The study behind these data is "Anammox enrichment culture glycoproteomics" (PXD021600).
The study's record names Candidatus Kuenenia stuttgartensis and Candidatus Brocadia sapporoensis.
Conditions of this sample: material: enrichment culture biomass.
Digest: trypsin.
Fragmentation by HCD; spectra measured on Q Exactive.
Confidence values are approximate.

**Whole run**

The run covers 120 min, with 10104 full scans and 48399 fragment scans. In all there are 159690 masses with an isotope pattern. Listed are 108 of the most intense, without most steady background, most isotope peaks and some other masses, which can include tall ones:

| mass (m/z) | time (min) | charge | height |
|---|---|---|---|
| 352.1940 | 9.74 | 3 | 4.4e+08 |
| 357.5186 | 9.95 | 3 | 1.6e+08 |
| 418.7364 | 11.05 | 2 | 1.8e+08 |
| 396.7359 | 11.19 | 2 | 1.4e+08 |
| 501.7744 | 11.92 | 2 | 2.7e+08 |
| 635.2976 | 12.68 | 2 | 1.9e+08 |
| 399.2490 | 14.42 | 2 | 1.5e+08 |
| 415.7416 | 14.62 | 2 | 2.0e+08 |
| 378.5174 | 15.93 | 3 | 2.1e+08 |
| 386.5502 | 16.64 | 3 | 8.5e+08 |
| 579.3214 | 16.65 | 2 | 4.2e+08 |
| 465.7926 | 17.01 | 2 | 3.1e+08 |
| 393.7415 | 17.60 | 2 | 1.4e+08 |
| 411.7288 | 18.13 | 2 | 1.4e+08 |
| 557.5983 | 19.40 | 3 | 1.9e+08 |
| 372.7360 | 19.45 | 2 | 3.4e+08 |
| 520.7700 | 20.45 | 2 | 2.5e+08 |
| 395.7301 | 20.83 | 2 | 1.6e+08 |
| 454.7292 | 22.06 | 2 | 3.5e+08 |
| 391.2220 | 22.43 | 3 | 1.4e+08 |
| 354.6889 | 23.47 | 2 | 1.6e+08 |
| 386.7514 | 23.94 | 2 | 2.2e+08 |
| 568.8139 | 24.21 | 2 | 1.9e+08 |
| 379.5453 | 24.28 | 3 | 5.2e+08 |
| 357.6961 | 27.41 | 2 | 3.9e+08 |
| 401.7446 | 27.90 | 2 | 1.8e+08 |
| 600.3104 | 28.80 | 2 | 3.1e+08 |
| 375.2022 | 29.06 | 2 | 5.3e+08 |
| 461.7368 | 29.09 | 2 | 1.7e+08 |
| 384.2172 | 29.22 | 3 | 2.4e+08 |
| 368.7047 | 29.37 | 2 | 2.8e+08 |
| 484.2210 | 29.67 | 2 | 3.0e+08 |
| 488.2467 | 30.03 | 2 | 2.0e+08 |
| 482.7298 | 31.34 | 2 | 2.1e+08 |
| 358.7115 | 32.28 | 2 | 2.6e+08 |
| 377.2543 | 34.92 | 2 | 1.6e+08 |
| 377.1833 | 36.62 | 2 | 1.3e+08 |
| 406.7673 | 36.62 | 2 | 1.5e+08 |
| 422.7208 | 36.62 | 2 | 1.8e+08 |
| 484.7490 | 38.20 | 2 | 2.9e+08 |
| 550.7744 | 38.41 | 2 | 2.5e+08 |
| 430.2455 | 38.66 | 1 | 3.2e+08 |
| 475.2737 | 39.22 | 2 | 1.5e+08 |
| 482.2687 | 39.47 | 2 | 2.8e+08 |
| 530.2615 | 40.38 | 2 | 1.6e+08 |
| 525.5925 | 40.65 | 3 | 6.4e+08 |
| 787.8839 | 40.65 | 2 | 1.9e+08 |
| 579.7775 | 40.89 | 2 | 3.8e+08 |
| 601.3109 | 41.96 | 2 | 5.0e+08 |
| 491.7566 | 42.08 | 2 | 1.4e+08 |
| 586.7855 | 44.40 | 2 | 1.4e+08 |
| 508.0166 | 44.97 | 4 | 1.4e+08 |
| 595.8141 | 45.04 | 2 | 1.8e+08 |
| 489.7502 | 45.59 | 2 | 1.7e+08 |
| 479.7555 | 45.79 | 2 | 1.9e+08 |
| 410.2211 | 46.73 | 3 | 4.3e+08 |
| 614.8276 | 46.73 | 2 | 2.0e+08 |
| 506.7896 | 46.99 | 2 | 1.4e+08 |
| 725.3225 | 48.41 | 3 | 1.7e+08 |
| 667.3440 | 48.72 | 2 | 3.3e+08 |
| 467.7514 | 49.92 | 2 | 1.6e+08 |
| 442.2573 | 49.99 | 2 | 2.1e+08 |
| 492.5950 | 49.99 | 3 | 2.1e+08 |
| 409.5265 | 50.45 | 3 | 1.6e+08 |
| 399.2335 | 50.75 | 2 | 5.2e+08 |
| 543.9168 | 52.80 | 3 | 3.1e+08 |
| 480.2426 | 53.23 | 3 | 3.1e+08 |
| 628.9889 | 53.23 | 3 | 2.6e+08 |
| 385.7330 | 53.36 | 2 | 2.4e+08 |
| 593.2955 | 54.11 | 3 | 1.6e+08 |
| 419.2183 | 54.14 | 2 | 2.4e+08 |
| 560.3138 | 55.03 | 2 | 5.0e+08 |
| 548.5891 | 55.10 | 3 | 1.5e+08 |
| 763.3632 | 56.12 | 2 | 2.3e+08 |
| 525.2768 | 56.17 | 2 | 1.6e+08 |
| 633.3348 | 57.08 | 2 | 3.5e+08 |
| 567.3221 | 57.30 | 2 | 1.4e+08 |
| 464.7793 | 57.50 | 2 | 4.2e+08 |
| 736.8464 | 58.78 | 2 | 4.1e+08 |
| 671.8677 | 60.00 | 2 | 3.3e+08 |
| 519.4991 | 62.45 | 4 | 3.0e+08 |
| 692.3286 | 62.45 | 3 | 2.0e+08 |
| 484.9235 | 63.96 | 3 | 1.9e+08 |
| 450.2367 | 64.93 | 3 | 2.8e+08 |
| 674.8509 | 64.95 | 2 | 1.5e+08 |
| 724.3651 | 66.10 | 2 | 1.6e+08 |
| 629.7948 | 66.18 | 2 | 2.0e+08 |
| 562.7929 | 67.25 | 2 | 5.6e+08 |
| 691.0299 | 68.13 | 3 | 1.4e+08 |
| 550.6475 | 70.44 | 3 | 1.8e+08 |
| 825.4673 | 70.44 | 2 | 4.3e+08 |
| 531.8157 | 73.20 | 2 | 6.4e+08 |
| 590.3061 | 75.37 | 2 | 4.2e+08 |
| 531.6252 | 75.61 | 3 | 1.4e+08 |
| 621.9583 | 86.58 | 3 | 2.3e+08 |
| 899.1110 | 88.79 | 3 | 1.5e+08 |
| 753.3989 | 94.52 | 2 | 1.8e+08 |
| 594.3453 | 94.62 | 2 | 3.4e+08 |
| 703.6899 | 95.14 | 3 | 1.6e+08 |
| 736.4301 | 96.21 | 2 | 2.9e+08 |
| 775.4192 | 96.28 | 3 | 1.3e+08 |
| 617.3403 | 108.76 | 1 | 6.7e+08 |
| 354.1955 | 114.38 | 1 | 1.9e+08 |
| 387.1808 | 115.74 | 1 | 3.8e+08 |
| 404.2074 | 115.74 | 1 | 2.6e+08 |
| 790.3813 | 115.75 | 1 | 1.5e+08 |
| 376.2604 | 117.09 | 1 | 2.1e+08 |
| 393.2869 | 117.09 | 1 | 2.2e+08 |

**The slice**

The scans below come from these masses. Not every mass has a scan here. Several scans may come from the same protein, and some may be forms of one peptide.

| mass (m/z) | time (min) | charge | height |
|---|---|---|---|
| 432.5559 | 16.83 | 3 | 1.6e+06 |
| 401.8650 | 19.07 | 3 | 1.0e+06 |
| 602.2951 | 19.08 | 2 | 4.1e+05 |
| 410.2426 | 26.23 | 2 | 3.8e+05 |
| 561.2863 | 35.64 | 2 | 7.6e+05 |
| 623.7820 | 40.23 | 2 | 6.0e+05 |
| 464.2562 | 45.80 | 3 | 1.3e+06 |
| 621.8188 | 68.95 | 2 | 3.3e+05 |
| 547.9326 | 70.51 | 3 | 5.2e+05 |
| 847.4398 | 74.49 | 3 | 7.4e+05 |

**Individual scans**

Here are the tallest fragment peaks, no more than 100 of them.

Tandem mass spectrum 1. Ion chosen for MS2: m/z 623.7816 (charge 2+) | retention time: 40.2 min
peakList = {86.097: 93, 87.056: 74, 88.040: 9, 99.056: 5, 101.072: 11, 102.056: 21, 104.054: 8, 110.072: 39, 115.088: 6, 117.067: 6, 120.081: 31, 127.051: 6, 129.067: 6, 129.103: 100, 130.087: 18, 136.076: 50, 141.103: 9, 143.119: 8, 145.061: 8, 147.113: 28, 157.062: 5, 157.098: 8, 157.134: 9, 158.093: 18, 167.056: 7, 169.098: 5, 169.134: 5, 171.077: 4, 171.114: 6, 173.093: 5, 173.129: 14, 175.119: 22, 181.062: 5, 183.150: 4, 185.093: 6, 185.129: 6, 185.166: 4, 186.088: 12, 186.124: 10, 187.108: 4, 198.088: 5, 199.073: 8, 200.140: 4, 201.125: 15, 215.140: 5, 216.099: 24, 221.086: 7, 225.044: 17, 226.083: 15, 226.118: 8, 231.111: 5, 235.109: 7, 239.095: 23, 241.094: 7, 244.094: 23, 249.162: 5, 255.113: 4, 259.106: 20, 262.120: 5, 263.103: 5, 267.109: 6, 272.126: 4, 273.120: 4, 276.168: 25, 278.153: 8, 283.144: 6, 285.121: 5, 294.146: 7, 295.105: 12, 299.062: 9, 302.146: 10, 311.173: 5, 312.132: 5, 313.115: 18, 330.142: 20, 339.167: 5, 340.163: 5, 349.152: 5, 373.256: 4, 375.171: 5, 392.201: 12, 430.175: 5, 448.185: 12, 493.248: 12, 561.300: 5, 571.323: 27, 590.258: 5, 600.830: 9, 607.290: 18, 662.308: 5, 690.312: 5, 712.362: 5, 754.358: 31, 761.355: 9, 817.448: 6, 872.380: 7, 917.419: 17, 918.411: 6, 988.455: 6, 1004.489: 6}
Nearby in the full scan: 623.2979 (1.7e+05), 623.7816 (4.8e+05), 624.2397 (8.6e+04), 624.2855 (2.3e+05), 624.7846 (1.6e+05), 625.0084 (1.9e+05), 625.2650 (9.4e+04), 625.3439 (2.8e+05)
First choice: GSNAYFNTNMK
Certainty: firm, 99%
From: Uncharacterized protein (KsCSTR_31080, Q1Q532, Kuenenia stuttgartiensis)
Annotated peaks:
imm. N	87.056
imm. M	104.054
a2	117.067
imm. F	120.081
b2-H2O	127.051
y1-H2O	129.103
y1-NH3	130.087
imm. Y	136.076
b2	145.061
y1	147.113
a3	231.111
b3-H2O	241.094
b3	259.106
internal SNA	273.120
y2	278.153
a4	302.146
b4-H2O	312.132
b4-NH3	313.115
b4	330.142
internal NAY	349.152
y3-NH3	375.171
y3	392.201
y4	493.248
y5-NH3	590.258
y5	607.290
y6	754.358
y7	917.419
y8	988.455

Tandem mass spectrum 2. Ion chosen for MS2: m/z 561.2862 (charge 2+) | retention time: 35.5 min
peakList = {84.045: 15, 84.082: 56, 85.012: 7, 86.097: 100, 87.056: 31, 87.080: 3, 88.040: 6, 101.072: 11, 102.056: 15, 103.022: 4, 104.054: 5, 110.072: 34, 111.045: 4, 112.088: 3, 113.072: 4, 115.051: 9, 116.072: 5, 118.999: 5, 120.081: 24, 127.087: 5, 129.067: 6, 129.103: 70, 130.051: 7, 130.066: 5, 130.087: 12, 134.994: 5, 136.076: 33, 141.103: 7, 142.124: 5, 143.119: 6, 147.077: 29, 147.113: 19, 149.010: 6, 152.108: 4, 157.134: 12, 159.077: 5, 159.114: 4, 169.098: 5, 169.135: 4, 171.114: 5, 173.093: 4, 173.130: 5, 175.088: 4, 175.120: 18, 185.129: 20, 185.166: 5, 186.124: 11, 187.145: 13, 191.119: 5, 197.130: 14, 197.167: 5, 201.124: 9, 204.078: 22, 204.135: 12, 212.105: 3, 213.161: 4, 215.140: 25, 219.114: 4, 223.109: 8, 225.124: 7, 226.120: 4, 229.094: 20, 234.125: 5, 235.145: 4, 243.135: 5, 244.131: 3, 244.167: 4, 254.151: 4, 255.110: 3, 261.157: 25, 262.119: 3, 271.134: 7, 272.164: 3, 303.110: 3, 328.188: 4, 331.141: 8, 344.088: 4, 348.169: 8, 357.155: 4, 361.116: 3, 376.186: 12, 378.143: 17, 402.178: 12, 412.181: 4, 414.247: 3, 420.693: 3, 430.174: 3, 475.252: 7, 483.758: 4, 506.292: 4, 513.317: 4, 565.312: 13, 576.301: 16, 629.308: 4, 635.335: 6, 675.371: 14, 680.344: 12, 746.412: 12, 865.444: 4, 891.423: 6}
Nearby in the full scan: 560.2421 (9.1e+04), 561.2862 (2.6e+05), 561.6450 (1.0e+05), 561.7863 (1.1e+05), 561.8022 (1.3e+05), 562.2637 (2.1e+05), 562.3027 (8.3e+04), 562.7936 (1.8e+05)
First choice: GGNFAVTVDGGK
Certainty: firm, 99%
From: Uncharacterized protein (KsCSTR_31080, Q1Q532, Kuenenia stuttgartiensis)
Annotated peaks:
imm. K-NH3	84.082
a2	87.056
imm. D	88.040
b2	115.051
imm. F	120.081
y1-H2O	129.103
y1-NH3	130.087
y1	147.113
y2-H2O	186.124
y2	204.135
b3	229.094
y3-NH3	244.131
internal AVT-H2O	254.151
y3	261.157
internal AVT	272.164
y4	376.186
b5-NH3	430.174
y5	475.252
y6	576.301
b7-H2O	629.308
y7	675.371
y8	746.412

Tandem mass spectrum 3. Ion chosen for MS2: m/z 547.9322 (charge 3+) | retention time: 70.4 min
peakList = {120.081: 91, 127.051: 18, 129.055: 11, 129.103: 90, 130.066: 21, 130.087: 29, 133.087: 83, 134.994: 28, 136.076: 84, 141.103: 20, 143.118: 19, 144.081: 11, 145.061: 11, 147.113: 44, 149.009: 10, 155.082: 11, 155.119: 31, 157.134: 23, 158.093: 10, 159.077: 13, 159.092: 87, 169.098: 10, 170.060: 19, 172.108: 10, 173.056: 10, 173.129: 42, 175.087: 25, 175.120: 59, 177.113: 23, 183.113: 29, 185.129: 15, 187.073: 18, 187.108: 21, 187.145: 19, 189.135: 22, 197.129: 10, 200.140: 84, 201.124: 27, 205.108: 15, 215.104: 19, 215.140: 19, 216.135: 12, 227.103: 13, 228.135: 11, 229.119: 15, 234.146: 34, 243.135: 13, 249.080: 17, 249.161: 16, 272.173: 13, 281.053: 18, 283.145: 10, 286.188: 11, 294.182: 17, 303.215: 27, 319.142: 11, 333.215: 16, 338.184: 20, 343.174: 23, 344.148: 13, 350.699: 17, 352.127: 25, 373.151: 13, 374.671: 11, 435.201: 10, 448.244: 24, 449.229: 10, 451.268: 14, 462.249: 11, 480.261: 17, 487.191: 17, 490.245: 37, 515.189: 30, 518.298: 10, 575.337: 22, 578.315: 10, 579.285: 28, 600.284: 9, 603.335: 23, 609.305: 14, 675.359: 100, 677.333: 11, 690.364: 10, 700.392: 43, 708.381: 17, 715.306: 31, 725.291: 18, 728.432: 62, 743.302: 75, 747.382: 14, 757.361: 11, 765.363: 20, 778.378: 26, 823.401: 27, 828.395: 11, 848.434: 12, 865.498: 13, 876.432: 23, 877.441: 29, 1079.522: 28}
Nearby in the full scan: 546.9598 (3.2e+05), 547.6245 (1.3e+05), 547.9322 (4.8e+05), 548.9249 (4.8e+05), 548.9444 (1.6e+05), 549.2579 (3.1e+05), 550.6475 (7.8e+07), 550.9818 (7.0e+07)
First choice: ARDFISGEWMDVSK at M+1
Certainty: firm, 99%
From: Uncharacterized protein (KsCSTR_31080, Q1Q532, Kuenenia stuttgartiensis)
Annotated peaks:
imm. F	120.081
y1-H2O	129.103
y1-NH3	130.087
y1	147.113
imm. W	159.092
y2-H2O	216.135
y2	234.146
y3	333.215
b3	343.174
internal GEW	373.151
y6-NH3^2+	374.671
y4	448.244
a4	462.249
b4	490.245
a5	575.337
y5	579.285
b5	603.335
b6	690.364
b7	747.382
y6	765.363
a8	848.434
b8	876.432
b8 iso1	877.441

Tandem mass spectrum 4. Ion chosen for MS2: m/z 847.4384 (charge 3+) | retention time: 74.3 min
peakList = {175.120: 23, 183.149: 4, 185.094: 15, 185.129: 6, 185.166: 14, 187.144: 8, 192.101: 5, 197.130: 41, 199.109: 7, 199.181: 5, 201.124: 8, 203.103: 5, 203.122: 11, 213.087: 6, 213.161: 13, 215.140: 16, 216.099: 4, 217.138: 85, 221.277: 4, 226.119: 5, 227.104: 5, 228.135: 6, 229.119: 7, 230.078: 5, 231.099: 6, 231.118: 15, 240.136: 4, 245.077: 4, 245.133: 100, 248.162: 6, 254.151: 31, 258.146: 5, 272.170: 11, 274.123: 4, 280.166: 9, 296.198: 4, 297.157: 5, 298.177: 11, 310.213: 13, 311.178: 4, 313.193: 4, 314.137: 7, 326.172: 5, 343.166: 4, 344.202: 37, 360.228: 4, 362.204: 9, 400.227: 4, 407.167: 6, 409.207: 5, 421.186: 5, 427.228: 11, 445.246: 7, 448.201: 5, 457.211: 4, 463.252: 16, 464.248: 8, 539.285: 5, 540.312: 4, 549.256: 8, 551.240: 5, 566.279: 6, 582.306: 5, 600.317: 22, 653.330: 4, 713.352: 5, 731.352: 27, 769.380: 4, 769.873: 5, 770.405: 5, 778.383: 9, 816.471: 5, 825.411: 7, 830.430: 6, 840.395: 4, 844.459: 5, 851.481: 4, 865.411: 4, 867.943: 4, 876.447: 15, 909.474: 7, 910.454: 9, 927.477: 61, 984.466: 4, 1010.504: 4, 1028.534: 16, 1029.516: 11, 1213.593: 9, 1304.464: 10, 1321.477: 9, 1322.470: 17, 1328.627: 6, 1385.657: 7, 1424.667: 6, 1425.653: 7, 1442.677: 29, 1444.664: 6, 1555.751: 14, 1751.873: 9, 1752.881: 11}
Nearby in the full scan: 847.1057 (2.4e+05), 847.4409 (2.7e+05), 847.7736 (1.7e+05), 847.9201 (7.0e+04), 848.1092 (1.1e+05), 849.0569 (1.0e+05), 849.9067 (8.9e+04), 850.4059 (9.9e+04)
First choice: IMVLTTEPVLGGDNATPVMHTNTK at M+1
Certainty: firm, 99%
From: Uncharacterized protein (KsCSTR_31080, Q1Q532, Kuenenia stuttgartiensis)
Annotated peaks:
internal TT-H2O	185.094
internal VL-CO	185.166
internal LT-CO	187.144
internal PV	197.130
internal TP	199.109
internal TT	203.103
internal MV-CO	203.122
internal TE-H2O	213.087
internal VL	213.161
internal LT	215.140
internal TN	216.099
a2	217.138
internal EP	227.104
internal LGG	228.135
internal DN	230.078
internal TE	231.099
internal MV	231.118
b2	245.133
y2	248.162
internal TPV-H2O	280.166
internal TPV	298.177
internal PVL	310.213
internal EPV	326.172
b3	344.202
y3	362.204
y4-H2O	445.246
y4	463.252
y8^2+	464.248
internal PVLGGD	539.285
internal PVMHT	566.279
y5-H2O	582.306
y5	600.317
y6-H2O	713.352
y6	731.352
y15-H2O^2+	769.380
y15-NH3^2+	769.873
b7-H2O	770.405
y15^2+	778.383
y7	830.430
y17-NH3^2+	867.943
y17^2+	876.447
y8-H2O	909.474
y8-NH3	910.454
y8	927.477
y9-H2O	1010.504
y9	1028.534
y11	1213.593
y12	1328.627
y13	1385.657
y14-H2O	1424.667
y14-NH3	1425.653
y14	1442.677
y15	1555.751
y17	1751.873
y17 iso1	1752.881

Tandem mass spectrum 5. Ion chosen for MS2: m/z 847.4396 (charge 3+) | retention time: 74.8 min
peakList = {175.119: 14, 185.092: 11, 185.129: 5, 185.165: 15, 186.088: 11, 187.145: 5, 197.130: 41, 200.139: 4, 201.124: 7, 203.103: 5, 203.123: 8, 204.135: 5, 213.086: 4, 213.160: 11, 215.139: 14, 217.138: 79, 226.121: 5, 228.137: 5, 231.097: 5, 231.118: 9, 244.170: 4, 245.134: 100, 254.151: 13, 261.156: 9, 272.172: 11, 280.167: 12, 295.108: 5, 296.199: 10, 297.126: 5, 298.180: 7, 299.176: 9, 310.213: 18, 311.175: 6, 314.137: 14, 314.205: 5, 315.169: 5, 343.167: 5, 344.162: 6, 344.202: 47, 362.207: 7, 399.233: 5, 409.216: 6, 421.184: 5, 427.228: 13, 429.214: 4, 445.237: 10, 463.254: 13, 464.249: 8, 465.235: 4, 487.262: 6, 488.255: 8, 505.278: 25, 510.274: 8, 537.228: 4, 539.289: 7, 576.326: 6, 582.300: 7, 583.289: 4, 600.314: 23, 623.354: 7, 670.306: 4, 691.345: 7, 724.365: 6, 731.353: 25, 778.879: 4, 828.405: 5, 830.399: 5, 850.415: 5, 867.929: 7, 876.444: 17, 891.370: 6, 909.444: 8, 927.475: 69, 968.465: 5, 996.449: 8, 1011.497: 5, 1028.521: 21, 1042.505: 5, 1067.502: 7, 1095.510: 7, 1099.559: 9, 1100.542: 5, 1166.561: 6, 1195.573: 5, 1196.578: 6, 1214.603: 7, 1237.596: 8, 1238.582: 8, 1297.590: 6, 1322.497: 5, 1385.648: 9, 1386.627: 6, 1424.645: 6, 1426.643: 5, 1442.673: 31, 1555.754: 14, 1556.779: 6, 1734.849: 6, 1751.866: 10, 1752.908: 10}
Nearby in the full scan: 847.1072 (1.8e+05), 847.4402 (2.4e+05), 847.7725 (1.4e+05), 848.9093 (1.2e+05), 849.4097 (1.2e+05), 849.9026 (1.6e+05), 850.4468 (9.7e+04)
First choice: IMVLTTEPVLGGDNATPVMHTNTK at M+1
Certainty: firm, 99%
From: Uncharacterized protein (KsCSTR_31080, Q1Q532, Kuenenia stuttgartiensis)
Annotated peaks:
internal TT-H2O	185.092
internal VL-CO	185.165
internal NA	186.088
internal LT-CO	187.145
internal PV	197.130
internal TT	203.103
internal MV-CO	203.123
internal TE-H2O	213.086
internal VL	213.160
internal LT	215.139
a2	217.138
internal LGG	228.137
internal TE	231.097
internal MV	231.118
b2	245.134
internal TPV-H2O	280.167
internal TPV	298.180
internal PVL	310.213
b3	344.202
y3	362.207
y4-H2O	445.237
y4	463.254
y5-H2O	582.300
y5-NH3	583.289
y5	600.314
y6	731.353
y17-NH3^2+	867.929
y17^2+	876.444
y8	927.475
y9-NH3	1011.497
y9	1028.521
y10	1099.559
y11-NH3	1196.578
y13	1385.648
y14-H2O	1424.645
y14	1442.673
y15	1555.754
y17-NH3	1734.849
y17	1751.866

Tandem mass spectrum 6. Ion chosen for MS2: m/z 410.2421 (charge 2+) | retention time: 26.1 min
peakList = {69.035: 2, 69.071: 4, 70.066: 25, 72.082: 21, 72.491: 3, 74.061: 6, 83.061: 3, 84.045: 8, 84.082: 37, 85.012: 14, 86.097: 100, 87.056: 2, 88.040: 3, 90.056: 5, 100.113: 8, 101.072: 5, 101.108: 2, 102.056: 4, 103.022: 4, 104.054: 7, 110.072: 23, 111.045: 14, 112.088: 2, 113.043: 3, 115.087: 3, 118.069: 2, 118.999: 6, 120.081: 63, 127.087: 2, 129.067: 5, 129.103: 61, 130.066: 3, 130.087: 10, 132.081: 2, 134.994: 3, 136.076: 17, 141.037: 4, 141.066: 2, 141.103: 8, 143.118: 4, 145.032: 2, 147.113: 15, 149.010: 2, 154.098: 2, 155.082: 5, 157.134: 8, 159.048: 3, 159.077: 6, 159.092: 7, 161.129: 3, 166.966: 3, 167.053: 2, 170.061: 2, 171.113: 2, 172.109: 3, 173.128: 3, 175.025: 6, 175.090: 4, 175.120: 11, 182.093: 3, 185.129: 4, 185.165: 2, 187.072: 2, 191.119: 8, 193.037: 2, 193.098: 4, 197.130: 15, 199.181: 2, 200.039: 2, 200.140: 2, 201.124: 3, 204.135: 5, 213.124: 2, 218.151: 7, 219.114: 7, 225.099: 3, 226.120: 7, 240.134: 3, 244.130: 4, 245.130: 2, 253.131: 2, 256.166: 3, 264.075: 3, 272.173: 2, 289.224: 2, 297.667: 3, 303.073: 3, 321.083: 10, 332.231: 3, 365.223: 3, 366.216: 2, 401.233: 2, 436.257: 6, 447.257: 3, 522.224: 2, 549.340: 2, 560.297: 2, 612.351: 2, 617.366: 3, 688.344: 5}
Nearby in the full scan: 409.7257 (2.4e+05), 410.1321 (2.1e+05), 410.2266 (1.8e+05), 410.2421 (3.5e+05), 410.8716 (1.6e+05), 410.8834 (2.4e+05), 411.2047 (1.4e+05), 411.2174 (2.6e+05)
First choice: QAAIAFAK
Certainty: good, 85%
From: Uncharacterized protein (KsCSTR_31080, Q1Q532, Kuenenia stuttgartiensis)
Annotated peaks:
imm. Q-NH3	84.045
imm. K-NH3	84.082
imm. L/I	86.097
a1	101.072
imm. K	101.108
imm. F	120.081
y1-H2O	129.103
y1-NH3	130.087
y1	147.113
a2	172.109
b2-H2O	182.093
y2-H2O	200.140
y2-NH3	201.124
y2	218.151
b3-H2O	253.131
internal AAI	256.166
y3	365.223
b4-H2O	366.216
p-H2O^2+	401.233
y4	436.257
y5	549.340

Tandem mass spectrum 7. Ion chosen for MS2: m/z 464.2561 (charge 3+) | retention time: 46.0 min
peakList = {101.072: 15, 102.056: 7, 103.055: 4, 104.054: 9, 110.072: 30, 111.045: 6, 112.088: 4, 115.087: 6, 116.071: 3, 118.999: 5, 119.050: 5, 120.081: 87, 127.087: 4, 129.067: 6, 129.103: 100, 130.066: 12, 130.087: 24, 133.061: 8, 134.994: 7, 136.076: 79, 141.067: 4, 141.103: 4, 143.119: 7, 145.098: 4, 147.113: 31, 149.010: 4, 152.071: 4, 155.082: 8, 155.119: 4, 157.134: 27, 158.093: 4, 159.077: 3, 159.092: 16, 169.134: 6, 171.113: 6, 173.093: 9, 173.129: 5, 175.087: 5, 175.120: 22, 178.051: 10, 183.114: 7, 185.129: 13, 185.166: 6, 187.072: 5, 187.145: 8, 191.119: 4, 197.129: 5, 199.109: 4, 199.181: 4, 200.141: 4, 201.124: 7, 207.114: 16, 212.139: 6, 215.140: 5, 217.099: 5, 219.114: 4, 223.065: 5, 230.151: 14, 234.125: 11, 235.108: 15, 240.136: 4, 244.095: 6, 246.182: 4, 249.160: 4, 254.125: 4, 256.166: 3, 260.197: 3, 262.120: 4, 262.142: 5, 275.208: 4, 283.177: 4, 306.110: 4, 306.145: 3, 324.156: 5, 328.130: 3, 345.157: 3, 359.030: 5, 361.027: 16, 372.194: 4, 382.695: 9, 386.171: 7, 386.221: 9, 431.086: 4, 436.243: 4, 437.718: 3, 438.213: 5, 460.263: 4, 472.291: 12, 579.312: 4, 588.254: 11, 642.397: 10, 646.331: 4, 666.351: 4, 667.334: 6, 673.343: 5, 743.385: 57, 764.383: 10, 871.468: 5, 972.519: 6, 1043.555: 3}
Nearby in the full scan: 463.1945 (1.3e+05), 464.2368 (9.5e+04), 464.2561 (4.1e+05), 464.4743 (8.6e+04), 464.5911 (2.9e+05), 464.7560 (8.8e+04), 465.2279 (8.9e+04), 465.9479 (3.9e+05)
First choice: IAYATKPGEWVR
Certainty: firm, 99%
From: Uncharacterized protein (KsCSTR_31080, Q1Q532, Kuenenia stuttgartiensis)
Annotated peaks:
imm. E	102.056
imm. R-NH3	112.088
imm. Y	136.076
a2	157.134
y1-NH3	158.093
imm. W	159.092
y1	175.120
b2	185.129
internal KPG	283.177
internal AYA	306.145
y6^2+	372.194
y7^2+	436.243
y3	460.263
y5	646.331
y6	743.385
y7	871.468
y8	972.519
y9	1043.555

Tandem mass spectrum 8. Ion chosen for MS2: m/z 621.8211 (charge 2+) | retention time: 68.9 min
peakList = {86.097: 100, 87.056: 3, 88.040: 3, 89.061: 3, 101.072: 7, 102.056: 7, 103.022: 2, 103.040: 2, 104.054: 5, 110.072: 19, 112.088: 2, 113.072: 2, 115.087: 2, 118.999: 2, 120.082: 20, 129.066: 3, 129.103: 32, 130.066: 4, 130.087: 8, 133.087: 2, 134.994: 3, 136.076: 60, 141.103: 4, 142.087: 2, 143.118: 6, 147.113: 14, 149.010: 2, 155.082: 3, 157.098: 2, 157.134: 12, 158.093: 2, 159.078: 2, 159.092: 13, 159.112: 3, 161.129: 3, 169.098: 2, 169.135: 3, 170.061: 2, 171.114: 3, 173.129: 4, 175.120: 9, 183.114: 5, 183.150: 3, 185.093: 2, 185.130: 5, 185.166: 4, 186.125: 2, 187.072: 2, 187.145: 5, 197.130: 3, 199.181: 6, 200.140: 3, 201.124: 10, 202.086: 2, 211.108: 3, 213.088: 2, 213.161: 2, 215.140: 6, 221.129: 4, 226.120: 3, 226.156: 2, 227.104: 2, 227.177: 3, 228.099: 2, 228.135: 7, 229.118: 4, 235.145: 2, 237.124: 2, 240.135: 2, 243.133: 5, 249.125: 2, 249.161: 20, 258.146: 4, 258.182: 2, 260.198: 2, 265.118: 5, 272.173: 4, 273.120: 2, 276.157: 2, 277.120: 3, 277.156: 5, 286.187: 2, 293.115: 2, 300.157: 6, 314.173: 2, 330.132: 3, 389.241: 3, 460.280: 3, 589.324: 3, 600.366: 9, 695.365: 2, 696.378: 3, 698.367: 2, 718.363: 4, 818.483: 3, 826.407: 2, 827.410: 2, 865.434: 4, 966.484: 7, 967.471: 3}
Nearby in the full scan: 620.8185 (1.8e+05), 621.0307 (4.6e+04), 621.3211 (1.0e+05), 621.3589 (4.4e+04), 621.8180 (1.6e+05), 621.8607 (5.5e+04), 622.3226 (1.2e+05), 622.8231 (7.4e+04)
First choice: IYTFEEALEK
Certainty: firm, 99%
From: Uncharacterized protein (KsCSTR_31080, Q1Q532, Kuenenia stuttgartiensis)
Annotated peaks:
imm. L/I	86.097
imm. E	102.056
imm. F	120.082
y1-H2O	129.103
y1-NH3	130.087
imm. Y	136.076
y1	147.113
internal AL-CO	157.134
internal AL	185.130
internal LE-CO	215.140
internal TF-CO	221.129
internal YT-CO	237.124
internal LE	243.133
internal TF	249.125
a2	249.161
y2-H2O	258.146
internal YT	265.118
y2	276.157
internal FE	277.120
b2	277.156
internal EAL	314.173
internal EEA	330.132
y3	389.241
y4	460.280
y5	589.324
y6	718.363
y7	865.434
y8	966.484

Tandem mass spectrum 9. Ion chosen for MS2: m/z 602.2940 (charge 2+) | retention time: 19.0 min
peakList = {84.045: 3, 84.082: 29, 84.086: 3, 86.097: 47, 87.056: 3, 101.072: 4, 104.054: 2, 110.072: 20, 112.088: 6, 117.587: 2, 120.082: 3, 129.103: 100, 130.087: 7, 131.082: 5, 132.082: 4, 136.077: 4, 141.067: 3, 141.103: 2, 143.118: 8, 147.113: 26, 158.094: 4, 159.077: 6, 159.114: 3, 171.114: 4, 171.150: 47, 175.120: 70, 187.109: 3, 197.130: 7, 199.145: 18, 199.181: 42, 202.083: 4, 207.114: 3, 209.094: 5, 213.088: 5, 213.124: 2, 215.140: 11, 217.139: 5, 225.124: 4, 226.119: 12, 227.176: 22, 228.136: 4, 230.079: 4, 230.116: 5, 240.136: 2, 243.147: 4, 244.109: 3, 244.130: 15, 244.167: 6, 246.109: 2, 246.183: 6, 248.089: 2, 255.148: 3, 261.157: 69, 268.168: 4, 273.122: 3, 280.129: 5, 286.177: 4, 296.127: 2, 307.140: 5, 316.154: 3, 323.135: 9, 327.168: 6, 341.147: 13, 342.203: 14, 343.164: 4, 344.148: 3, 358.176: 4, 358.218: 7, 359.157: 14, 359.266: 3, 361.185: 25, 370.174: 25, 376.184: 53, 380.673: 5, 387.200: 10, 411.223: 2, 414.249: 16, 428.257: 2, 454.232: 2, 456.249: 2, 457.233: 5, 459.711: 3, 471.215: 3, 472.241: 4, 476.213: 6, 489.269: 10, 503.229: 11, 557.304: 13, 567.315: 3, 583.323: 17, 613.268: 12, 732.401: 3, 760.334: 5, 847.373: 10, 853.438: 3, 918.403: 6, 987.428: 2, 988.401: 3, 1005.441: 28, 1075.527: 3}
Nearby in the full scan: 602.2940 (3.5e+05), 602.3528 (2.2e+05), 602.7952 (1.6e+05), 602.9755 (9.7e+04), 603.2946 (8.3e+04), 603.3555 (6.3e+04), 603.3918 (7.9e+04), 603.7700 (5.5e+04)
First choice: VVSASFHDGER
Certainty: firm, 99%
From: Uncharacterized protein (KsCSTR_31080, Q1Q532, Kuenenia stuttgartiensis)
Annotated peaks:
imm. E-H2O	84.045
imm. H	110.072
imm. R-NH3	112.088
imm. F	120.082
y1-NH3	158.094
a2	171.150
y1	175.120
b2	199.145
internal SAS	246.109
b3-H2O	268.168
b3	286.177
y5^2+	307.140
y3	361.185
y6^2+	380.673
y8^2+	459.711
y4	476.213
y9^2+	503.229
y5	613.268
y6	760.334
y7	847.373
y8	918.403
y9-H2O	987.428
y9	1005.441

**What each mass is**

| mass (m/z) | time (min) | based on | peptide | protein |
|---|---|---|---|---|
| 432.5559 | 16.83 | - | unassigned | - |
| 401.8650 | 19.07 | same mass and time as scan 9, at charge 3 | VVSASFHDGER | Uncharacterized protein (Q1Q532) |
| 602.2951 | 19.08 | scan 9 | VVSASFHDGER | Uncharacterized protein (Q1Q532) |
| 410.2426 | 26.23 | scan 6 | QAAIAFAK | Uncharacterized protein (Q1Q532) |
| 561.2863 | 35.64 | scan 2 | GGNFAVTVDGGK | Uncharacterized protein (Q1Q532) |
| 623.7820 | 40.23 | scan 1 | GSNAYFNTNMK | Uncharacterized protein (Q1Q532) |
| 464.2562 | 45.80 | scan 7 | IAYATKPGEWVR | Uncharacterized protein (Q1Q532) |
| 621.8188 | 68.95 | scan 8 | IYTFEEALEK | Uncharacterized protein (Q1Q532) |
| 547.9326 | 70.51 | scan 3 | ARDFISGEWMDVSK at M+1 | Uncharacterized protein (Q1Q532) |
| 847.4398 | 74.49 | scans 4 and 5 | IMVLTTEPVLGGDNATPVMHTNTK at M+1 | Uncharacterized protein (Q1Q532) |

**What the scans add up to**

- Scans 1, 2, 3, 4, 5, 6, 7, 8 and 9: 8 peptides of Uncharacterized protein (KsCSTR_31080, Q1Q532, Kuenenia stuttgartiensis). These scans cover residues 81-92, 104-111, 134-169, 181-191, 197-207, 269-282 and 319-328 of its 336 residues.